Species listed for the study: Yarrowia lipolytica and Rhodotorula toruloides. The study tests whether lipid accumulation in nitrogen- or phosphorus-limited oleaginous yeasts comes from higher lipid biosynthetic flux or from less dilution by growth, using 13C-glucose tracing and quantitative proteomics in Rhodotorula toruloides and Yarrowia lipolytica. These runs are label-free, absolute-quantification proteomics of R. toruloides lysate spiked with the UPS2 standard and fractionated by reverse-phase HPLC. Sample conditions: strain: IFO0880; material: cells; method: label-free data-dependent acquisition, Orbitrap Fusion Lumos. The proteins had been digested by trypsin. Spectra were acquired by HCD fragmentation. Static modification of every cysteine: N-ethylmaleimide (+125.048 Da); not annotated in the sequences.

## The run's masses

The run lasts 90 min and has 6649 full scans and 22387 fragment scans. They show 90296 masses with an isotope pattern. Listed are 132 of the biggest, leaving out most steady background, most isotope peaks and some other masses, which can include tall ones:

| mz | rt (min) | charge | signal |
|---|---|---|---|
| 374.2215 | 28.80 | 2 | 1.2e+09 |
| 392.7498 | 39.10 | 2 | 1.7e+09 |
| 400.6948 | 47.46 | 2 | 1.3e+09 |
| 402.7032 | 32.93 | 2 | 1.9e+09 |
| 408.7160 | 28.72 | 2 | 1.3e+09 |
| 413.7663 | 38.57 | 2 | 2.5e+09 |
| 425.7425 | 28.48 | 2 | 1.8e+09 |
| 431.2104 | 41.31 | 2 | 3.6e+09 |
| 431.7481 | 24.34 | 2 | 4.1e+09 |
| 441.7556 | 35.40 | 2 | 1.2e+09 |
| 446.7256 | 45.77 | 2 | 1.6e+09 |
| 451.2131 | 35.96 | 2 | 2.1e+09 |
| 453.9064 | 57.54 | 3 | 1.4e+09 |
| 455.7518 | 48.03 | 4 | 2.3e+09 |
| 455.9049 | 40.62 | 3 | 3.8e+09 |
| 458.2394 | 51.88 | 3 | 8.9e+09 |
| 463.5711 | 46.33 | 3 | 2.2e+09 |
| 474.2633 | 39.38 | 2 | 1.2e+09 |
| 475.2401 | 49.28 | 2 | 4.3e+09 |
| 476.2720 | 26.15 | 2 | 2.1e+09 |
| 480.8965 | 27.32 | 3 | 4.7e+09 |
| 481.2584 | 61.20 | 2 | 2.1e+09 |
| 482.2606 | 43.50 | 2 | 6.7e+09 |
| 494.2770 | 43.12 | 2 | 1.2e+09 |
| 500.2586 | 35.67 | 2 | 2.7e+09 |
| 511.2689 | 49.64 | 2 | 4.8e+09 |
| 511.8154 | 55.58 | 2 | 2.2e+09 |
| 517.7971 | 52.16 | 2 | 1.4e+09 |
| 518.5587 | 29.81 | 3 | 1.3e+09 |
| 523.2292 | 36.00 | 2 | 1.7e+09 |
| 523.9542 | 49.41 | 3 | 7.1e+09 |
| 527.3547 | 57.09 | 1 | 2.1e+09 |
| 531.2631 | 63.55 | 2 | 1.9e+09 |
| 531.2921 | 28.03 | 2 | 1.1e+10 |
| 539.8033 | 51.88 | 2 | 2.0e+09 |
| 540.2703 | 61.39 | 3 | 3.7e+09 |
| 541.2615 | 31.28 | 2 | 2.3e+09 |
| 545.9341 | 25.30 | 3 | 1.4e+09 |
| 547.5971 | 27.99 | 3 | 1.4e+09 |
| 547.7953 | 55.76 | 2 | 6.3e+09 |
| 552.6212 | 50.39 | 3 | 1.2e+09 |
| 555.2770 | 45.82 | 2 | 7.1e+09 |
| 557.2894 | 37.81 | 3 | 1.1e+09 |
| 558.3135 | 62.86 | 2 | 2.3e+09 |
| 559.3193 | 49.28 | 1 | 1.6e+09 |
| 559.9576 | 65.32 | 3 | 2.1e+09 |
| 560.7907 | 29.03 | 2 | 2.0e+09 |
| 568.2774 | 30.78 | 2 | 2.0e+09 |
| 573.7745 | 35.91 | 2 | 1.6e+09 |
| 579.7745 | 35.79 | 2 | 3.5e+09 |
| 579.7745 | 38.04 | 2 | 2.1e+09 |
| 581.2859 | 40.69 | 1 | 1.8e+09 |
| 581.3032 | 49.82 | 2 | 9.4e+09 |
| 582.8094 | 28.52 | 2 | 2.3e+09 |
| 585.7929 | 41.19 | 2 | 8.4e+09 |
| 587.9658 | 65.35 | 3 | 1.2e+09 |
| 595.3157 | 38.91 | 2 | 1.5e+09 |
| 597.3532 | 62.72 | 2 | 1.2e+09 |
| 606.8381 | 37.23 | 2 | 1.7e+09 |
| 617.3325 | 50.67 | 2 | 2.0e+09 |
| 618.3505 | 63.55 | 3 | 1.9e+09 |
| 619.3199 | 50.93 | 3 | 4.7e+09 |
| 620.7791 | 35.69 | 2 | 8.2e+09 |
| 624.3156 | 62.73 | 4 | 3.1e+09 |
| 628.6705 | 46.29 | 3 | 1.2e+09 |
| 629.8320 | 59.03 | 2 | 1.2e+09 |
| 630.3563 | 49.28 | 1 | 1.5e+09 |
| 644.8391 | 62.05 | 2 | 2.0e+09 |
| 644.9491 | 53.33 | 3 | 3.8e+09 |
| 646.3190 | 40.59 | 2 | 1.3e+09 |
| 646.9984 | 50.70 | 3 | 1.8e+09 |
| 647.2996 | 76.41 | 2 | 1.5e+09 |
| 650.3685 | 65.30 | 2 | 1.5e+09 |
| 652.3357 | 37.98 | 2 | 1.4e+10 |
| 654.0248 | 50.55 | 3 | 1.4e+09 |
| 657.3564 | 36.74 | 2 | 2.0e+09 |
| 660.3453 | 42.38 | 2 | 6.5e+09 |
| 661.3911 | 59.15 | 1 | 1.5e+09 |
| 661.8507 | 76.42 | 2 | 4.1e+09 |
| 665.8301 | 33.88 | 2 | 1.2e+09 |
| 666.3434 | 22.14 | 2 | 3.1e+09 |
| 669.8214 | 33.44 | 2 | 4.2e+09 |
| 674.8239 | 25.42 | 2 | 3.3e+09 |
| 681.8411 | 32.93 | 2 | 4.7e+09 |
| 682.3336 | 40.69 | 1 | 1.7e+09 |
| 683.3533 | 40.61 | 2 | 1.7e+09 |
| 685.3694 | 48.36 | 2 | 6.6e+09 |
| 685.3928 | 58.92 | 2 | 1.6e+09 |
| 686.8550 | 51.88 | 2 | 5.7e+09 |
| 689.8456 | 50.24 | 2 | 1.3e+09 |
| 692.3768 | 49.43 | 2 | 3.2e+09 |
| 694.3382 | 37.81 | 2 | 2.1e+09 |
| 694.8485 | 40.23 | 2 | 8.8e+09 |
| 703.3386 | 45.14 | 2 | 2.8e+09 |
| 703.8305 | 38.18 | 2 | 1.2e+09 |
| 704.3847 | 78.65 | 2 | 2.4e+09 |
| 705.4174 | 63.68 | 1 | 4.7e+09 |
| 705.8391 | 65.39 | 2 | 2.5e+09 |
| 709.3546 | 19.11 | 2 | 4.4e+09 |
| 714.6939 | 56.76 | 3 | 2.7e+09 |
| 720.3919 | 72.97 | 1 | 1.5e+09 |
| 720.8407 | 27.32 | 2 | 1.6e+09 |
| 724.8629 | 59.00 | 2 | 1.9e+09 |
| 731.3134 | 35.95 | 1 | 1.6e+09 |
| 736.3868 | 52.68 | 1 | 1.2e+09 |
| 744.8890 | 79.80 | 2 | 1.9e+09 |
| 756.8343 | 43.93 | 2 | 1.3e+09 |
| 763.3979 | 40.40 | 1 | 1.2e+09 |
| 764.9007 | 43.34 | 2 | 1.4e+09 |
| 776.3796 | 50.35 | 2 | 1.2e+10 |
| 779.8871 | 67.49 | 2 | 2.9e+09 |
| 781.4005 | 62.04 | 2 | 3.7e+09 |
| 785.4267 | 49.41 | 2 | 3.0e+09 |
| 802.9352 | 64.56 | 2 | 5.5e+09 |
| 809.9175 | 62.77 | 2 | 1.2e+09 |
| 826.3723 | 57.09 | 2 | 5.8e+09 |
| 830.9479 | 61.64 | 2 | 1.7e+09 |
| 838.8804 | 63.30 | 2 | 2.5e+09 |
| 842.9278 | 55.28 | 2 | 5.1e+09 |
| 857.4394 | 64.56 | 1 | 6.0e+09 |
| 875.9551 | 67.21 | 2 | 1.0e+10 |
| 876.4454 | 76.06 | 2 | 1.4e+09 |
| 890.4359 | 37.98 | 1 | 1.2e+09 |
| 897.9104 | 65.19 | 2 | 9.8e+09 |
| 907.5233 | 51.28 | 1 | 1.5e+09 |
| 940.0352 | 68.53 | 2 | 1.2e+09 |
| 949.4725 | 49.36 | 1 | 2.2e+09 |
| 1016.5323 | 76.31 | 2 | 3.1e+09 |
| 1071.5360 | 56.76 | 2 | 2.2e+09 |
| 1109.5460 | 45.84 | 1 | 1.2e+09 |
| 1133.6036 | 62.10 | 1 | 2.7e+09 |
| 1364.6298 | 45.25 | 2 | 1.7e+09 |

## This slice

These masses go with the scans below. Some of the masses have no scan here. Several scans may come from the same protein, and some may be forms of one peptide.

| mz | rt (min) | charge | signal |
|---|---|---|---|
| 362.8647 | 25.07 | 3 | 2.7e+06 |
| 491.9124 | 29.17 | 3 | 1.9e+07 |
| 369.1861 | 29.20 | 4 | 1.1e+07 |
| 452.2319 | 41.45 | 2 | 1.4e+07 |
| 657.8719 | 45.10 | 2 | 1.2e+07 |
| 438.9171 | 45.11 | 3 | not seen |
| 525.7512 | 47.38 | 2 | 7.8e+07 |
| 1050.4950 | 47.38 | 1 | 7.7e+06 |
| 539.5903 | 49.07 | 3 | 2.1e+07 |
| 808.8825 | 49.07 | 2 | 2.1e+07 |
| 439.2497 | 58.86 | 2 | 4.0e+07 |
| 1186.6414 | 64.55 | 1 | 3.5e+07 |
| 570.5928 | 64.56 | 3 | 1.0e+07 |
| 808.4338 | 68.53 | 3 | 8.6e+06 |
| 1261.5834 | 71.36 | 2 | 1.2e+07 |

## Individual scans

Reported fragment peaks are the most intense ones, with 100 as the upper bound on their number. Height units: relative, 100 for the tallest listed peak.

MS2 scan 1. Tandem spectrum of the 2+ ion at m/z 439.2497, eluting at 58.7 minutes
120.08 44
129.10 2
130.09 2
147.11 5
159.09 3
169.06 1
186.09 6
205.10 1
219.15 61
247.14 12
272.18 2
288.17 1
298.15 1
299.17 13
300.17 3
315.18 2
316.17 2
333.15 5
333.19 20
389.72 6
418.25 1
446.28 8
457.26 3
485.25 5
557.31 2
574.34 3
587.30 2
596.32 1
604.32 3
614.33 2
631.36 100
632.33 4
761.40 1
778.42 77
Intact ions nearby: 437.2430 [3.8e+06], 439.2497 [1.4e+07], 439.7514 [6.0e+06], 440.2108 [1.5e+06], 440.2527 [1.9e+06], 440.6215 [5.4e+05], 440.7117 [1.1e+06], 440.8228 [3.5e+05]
Interpretation: VFGQLWK
Confidence: 0.99
Runners-up: -
Annotation:
imm(F)	120.08
y1-H2O	129.10
y1-NH3	130.09
y1	147.11
imm(W)	159.09
int(GQ)	186.09
int(FG)	205.10
a2	219.15
b2	247.14
int(LW-CO)	272.18
int(GQL)	299.17
int(LW)	300.17
y2-H2O	315.18
y2-NH3	316.17
int(FGQ)	333.15
y2	333.19
y6(2+)	389.72
y3	446.28
int(GQLW)	485.25
y4-NH3	557.31
y4	574.34
y5-NH3	614.33
y5	631.36
y6-NH3	761.40
y6	778.42

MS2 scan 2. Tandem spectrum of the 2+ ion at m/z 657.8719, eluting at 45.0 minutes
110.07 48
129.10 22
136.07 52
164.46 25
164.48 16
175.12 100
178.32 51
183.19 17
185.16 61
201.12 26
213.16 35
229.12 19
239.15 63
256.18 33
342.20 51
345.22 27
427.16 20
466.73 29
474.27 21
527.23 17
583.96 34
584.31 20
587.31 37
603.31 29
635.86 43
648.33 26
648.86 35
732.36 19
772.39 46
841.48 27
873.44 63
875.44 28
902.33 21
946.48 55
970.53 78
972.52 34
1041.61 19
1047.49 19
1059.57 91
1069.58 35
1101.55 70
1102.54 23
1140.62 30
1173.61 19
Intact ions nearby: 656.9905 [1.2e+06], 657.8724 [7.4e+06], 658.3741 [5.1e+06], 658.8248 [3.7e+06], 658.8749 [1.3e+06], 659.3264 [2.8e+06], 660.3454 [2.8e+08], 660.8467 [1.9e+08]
Interpretation: VRITLEEEVAR
Confidence: 0.99
Runners-up: -
Annotation:
y1	175.12
b2-NH3	239.15
b2	256.18
y3	345.22
y4	474.27
y5	603.31
prec-H2O(2+)	648.86
y6	732.36
b7	841.48
y8	946.48
b8	970.53
y9	1059.57
b9	1069.58
b10	1140.62

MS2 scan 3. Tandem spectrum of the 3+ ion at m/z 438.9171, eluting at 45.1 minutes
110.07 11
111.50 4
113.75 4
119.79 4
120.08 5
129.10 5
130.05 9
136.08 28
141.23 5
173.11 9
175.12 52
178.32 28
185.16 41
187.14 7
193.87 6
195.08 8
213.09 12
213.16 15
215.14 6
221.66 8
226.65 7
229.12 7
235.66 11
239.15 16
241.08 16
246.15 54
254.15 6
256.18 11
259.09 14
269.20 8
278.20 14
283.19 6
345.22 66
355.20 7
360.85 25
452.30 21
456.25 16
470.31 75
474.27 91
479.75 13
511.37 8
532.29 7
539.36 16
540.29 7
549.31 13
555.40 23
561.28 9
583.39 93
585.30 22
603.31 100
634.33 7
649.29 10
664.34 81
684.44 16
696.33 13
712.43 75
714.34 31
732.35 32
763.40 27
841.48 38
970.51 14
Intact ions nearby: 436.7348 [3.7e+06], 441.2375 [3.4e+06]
Same neutral mass as scan 2, in a different charge state and at about the same time. Shared peaks include that scan's b2, b7, b8, y1, y3, y4, y5 and y6.
Interpretation: VRITLEEEVAR
Confidence: 0.99
Runners-up: -
Annotation:
b2-NH3(2+)	120.08
y3(2+)	173.11
y1	175.12
int(IT-CO)	187.14
int(IT)	215.14
b4-H2O(2+)	226.65
y4-NH3(2+)	229.12
b4(2+)	235.66
b2-NH3	239.15
int(EE-H2O)	241.08
y2	246.15
b2	256.18
int(EE)	259.09
b5-H2O(2+)	283.19
y3	345.22
b4-H2O	452.30
y4-H2O	456.25
b4	470.31
y4	474.27
a5	555.40
b5	583.39
y5-H2O	585.30
y5	603.31
a6	684.44
b6	712.43
y6-H2O	714.34
y6	732.35
b7	841.48
b8	970.51

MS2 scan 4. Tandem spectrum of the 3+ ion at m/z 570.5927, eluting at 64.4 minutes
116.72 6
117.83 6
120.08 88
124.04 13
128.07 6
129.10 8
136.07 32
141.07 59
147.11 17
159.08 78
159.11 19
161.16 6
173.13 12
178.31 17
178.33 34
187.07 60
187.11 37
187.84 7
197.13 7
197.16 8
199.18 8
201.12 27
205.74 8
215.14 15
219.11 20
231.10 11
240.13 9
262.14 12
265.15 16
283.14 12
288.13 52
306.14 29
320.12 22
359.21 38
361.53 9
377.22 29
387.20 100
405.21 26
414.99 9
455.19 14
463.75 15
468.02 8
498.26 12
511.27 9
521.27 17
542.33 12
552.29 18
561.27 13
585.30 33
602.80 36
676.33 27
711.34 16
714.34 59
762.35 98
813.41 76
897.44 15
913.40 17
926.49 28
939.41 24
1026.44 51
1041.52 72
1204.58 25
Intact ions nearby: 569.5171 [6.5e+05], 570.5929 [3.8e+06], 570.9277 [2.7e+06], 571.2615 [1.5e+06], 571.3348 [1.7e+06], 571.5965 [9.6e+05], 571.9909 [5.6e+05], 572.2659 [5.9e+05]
Interpretation: GEGDFYDIVESHVDK
Confidence: 0.99
Runners-up: -
Annotation:
imm(F)	120.08
y1-H2O	129.10
imm(Y)	136.07
y1	147.11
a2	159.08
b2	187.07
y2	262.14
int(GDF)	320.12
y8(2+)	463.75
y4	498.26
y9(2+)	521.27
y5	585.30
y10(2+)	602.80
y11(2+)	676.33
y6	714.34
y13(2+)	762.35
y7	813.41
y8	926.49
y9	1041.52
y10	1204.58

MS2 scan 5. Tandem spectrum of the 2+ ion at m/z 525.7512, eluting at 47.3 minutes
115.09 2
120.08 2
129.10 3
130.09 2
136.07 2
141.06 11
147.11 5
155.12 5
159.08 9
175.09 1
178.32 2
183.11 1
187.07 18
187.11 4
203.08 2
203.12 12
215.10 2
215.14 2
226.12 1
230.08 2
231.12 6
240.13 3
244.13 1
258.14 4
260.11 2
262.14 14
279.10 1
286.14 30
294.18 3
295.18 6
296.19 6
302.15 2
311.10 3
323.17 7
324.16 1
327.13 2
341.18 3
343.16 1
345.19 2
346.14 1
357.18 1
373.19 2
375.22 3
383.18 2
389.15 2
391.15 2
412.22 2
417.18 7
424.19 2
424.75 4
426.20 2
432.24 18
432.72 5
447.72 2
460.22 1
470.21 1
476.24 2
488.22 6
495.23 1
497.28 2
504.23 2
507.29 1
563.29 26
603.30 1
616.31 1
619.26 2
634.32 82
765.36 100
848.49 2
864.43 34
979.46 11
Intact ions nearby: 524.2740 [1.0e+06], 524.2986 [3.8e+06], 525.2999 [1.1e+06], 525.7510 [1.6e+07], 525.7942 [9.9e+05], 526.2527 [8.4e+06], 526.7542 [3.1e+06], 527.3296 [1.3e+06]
Interpretation: ADVMAMGIDK
Confidence: 0.99
Runners-up: -
Annotation:
y1-H2O	129.10
y1-NH3	130.09
y1	147.11
a2	159.08
int(MA-CO)	175.09
b2	187.07
int(DV-CO)	187.11
int(MA)	203.08
int(VM-CO)	203.12
int(DV)	215.10
int(VM)	231.12
y2-H2O	244.13
a3	258.14
int(AMG)	260.11
y2	262.14
b3	286.14
int(VMA)	302.15
int(DVM)	346.14
int(AMGI)	373.19
y3	375.22
y7(2+)	383.18
int(MAMG)	391.15
b4	417.18
y4	432.24
y8(2+)	432.72
a5	460.22
b5-H2O	470.21
b5	488.22
y5	563.29
y6-H2O	616.31
b6	619.26
y6	634.32
y7	765.36
y8	864.43
y9	979.46

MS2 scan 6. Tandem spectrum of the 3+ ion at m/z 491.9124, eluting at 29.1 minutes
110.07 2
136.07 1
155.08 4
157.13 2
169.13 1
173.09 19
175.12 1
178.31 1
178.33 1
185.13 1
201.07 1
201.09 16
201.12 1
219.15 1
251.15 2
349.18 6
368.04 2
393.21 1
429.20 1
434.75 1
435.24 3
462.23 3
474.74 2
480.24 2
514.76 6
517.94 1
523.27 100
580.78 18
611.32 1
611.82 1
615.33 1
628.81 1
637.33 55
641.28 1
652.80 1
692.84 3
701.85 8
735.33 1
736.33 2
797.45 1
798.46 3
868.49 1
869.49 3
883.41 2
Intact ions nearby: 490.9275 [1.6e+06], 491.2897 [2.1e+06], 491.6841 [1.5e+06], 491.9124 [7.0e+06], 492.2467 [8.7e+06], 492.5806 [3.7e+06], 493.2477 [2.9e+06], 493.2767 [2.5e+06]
Interpretation: AELDPYGHRYPR
Confidence: 0.99
Runners-up: -
Annotation:
imm(H)	110.07
imm(Y)	136.07
a2	173.09
y1	175.12
b2	201.09
y6(2+)	393.21
b4	429.20
y7(2+)	474.74
y8-NH3(2+)	514.76
y8(2+)	523.27
y9(2+)	580.78
y10-NH3(2+)	628.81
y10(2+)	637.33
y11-H2O(2+)	692.84
y11(2+)	701.85

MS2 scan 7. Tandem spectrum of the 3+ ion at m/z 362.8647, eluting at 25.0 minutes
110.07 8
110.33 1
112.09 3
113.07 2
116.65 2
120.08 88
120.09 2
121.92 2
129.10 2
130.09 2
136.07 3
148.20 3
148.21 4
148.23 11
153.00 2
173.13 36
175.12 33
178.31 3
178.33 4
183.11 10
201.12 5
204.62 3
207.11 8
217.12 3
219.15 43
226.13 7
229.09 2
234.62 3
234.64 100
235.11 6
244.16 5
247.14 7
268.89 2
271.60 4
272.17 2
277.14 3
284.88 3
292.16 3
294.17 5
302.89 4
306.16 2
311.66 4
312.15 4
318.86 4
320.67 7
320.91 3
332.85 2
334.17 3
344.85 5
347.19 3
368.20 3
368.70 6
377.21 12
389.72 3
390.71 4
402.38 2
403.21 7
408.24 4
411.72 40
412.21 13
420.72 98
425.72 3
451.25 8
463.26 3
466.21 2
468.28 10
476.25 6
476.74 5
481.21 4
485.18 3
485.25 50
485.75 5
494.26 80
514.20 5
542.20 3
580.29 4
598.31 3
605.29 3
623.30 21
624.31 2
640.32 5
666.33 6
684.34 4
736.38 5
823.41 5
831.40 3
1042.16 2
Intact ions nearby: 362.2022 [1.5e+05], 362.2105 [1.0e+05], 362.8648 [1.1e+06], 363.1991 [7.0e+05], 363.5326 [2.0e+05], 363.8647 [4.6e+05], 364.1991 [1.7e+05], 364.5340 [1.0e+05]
Interpretation: VFSLGDHRR
Confidence: 0.99
Runners-up: -
Annotation:
imm(H)	110.07
imm(R-NH3)	112.09
imm(F)	120.08
int(SL-CO)	173.13
y1	175.12
int(SL-H2O)	183.11
int(SL)	201.12
int(FS-CO)	207.11
a2	219.15
y3-NH3(2+)	226.13
y3(2+)	234.64
int(FS)	235.11
b2	247.14
y4(2+)	292.16
int(HR)	294.17
y5-H2O(2+)	311.66
y5(2+)	320.67
b3	334.17
y6-H2O(2+)	368.20
y6-NH3(2+)	368.70
y6(2+)	377.21
y7-H2O(2+)	411.72
y7-NH3(2+)	412.21
y7(2+)	420.72
y3-NH3	451.25
int(GDHR)	466.21
y3	468.28
y8-H2O(2+)	485.25
y8-NH3(2+)	485.75
y8(2+)	494.26
y5-NH3	623.30
y5	640.32
y6-NH3	736.38
y7-NH3	823.41

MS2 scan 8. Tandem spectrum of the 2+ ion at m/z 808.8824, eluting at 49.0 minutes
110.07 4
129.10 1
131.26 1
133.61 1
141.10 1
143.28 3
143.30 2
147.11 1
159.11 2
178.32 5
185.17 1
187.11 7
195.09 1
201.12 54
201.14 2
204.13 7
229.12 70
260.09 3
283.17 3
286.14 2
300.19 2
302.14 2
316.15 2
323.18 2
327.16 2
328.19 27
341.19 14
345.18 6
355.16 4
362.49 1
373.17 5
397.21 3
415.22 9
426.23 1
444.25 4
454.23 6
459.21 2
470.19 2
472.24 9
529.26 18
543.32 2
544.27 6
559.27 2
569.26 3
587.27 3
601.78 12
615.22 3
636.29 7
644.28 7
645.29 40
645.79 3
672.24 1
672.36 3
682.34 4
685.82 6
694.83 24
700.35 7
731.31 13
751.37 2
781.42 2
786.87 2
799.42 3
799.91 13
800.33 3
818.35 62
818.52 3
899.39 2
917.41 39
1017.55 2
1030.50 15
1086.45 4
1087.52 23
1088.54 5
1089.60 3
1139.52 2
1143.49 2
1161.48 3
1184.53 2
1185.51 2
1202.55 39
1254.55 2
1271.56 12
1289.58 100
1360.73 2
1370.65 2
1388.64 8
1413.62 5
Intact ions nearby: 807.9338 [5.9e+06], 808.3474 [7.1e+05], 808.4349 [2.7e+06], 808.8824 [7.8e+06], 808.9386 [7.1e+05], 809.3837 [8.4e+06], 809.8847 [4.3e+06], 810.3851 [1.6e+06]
Interpretation: DLVSN(+0.98)GLVSSDGMHGK
Confidence: 0.99
Runners-up: -
Annotation:
imm(H)	110.07
y1-H2O	129.10
y1	147.11
y2-NH3	187.11
int(HG)	195.09
a2	201.12
y2	204.13
b2	229.12
int(SN(+0.98)G)	260.09
int(N(+0.98)GL)	286.14
a3	300.19
int(VSN(+0.98))	302.14
y3-H2O	323.18
b3	328.19
y3	341.19
int(SN(+0.98)GL)	373.17
b4-H2O	397.21
b4	415.22
y9(2+)	459.21
y4	472.24
y5	529.26
y11(2+)	544.27
a6	559.27
b6-H2O	569.26
b6	587.27
y12(2+)	601.78
y13-H2O(2+)	636.29
y6	644.28
y13(2+)	645.29
a7	672.36
b7-H2O	682.34
y14-H2O(2+)	685.82
y14(2+)	694.83
b7	700.35
y7	731.31
y15(2+)	751.37
b8-H2O	781.42
b8	799.42
y8-H2O	800.33
y8	818.35
y9-H2O	899.39
y9	917.41
y10	1030.50
y11	1087.52
y12-H2O	1184.53
y12-NH3	1185.51
y12	1202.55
y13-H2O	1271.56
y13	1289.58
y14-H2O	1370.65
y14	1388.64
b14	1413.62

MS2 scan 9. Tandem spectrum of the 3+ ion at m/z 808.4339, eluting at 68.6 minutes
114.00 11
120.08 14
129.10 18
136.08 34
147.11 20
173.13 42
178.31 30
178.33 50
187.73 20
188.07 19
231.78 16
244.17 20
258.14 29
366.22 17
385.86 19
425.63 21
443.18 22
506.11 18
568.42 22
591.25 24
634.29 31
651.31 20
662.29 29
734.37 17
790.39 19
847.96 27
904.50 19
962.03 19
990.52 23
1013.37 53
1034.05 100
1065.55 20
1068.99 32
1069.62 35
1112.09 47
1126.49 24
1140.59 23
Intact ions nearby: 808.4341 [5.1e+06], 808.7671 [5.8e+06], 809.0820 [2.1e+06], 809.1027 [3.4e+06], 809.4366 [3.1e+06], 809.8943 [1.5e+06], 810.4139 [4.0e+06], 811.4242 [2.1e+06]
Interpretation: SLGVSGDLGTLVHDQSIRDNVLK
Confidence: 0.90
Runners-up: -
Annotation:
y1-H2O	129.10
y1	147.11
a2	173.13
b3	258.14
y15(2+)	847.96
y16(2+)	904.50
y17(2+)	962.03
y18(2+)	990.52
y19(2+)	1034.05
y21(2+)	1112.09

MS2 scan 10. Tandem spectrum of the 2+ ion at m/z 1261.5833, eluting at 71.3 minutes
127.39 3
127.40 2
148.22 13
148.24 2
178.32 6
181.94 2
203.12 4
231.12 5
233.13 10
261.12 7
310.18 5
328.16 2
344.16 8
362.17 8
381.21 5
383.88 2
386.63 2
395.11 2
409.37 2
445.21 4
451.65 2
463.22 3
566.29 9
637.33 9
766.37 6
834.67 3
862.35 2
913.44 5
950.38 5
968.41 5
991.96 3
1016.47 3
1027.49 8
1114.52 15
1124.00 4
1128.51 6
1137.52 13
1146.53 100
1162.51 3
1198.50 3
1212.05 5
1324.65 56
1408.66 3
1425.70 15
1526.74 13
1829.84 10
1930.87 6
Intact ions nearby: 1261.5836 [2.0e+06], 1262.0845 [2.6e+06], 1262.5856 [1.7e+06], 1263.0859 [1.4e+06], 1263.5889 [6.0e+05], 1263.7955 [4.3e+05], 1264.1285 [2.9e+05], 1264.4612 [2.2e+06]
Interpretation: VM(+15.99)PYTTGCTTPLSNFEAGQAYK selected as M+2
Confidence: 0.95
Runners-up: -
Annotation:
int(PY-CO)	233.13
int(PY)	261.12
y2	310.18
b3	344.16
int(PYT)	362.17
y3	381.21
y5	566.29
y6	637.33
y7	766.37
y8	913.44
y9	1027.49
y10	1114.52
y20-H2O(2+)	1128.51
y20(2+)	1137.52
y12	1324.65
y13-NH3	1408.66
y13	1425.70
y14	1526.74

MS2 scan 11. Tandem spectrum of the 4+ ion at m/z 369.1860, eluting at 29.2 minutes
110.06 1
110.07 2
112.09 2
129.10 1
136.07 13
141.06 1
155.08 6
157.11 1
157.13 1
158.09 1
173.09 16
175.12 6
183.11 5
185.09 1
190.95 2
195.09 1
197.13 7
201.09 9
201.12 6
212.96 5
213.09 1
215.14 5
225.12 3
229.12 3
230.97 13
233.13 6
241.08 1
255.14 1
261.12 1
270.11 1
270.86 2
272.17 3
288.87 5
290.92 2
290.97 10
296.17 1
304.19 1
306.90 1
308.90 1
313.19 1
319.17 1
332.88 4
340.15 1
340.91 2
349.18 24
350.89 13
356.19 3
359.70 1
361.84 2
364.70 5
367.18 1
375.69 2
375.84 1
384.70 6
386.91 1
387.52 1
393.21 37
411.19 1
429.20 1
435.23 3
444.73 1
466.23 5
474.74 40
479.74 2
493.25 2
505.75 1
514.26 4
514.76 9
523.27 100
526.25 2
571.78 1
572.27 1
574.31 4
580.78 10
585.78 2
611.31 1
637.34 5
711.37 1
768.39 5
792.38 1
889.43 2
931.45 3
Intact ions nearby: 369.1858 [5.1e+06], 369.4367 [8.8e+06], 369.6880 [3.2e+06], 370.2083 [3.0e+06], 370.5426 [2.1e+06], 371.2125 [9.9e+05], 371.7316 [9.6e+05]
Same neutral mass as scan 6, at another charge and at about the same time. Shared peaks include scan 6's b2, b4, y1, y6(2+), y7(2+), y8(2+) and y9(2+).
Interpretation: AELDPYGHRYPR
Confidence: 0.99
Runners-up: -
Annotation:
imm(H)	110.07
imm(R-NH3)	112.09
imm(Y)	136.07
y1-H2O	157.11
y1-NH3	158.09
a2	173.09
y1	175.12
int(DP-CO)	185.09
int(GH)	195.09
b2	201.09
int(LD-CO)	201.12
int(DP)	213.09
int(LD)	229.12
int(PY-CO)	233.13
y2-NH3	255.14
int(PY)	261.12
y2	272.17
y4(2+)	296.17
y8(3+)	349.18
y5-NH3(2+)	356.19
y5(2+)	364.70
y6-NH3(2+)	384.70
y9(3+)	387.52
y6(2+)	393.21
b4-H2O	411.19
b4	429.20
y3	435.23
y7-NH3(2+)	466.23
y7(2+)	474.74
y8-NH3(2+)	514.76
y8(2+)	523.27
b5	526.25
y9-H2O(2+)	571.78
y9-NH3(2+)	572.27
y4-NH3	574.31
y9(2+)	580.78
int(PYGHR)	611.31
y5-NH3	711.37
y6-NH3	768.39
y7-NH3	931.45

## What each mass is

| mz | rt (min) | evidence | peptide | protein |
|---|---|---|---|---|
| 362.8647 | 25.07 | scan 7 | VFSLGDHRR | FGENESH: predicted gene_8.50 protein (A0A0K3CF58) |
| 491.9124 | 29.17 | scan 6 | AELDPYGHRYPR | FGENESH: predicted gene_8.50 protein (A0A0K3CF58) |
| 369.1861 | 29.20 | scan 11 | AELDPYGHRYPR | FGENESH: predicted gene_8.50 protein (A0A0K3CF58) |
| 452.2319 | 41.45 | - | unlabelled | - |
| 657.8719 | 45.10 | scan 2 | VRITLEEEVAR | FGENESH: predicted gene_8.50 protein (A0A0K3CF58) |
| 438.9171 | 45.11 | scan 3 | VRITLEEEVAR | FGENESH: predicted gene_8.50 protein (A0A0K3CF58) |
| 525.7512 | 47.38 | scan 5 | ADVMAMGIDK | Isoleucine--tRNA ligase, cytoplasmic (A0A2T0AEL0) |
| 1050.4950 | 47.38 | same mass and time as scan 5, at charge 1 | ADVMAMGIDK | Isoleucine--tRNA ligase, cytoplasmic (A0A2T0AEL0) |
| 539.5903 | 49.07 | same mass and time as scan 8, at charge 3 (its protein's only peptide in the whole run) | DLVSN(+0.98)GLVSSDGMHGK | BY PROTMAP: gi|472582650|gb|EMS20328.1| glycoside hydrolase family 18 protein [Rhodosporidium toruloides NP11] gi|647399029|emb|CDR43393.1| RHTO0S08e01332g1_1 [Rhodosporidium toruloides] (A0A0K3CAX9) (rests on one peptide) |
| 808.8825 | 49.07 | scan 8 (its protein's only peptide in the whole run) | DLVSN(+0.98)GLVSSDGMHGK | BY PROTMAP: gi|472582650|gb|EMS20328.1| glycoside hydrolase family 18 protein [Rhodosporidium toruloides NP11] gi|647399029|emb|CDR43393.1| RHTO0S08e01332g1_1 [Rhodosporidium toruloides] (A0A0K3CAX9) (rests on one peptide) |
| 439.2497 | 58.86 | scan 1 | VFGQLWK | Isoleucine--tRNA ligase, cytoplasmic (A0A2T0AEL0) |
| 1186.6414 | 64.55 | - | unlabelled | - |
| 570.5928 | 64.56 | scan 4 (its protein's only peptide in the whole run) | GEGDFYDIVESHVDK | GRASP55/65 PDZ-like domain-domain containing protein (A0A2S9ZXD8) (rests on one peptide) |
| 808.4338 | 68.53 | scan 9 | SLGVSGDLGTLVHDQSIRDNVLK | FGENESH: predicted gene_8.50 protein (A0A0K3CF58) |
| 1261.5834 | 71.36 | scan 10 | VM(+15.99)PYTTGCTTPLSNFEAGQAYK selected as M+2 | Isoleucine--tRNA ligase, cytoplasmic (A0A2T0AEL0) |

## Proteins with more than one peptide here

- Scans 1, 5 and 10: 3 peptides of Isoleucine--tRNA ligase, cytoplasmic (AAT19DRAFT_13446, A0A2T0AEL0). These scans cover residues 121-130, 177-183 and 193-214 of its 1117 residues.
- Scans 2, 3, 6, 7, 9 and 11: 4 peptides of FGENESH: predicted gene_8.50 protein (FGENESH: predicted gene_8.50, A0A0K3CF58). These scans cover residues 681-703, 1198-1206, 1236-1246 and 1494-1505 of its 1583 residues.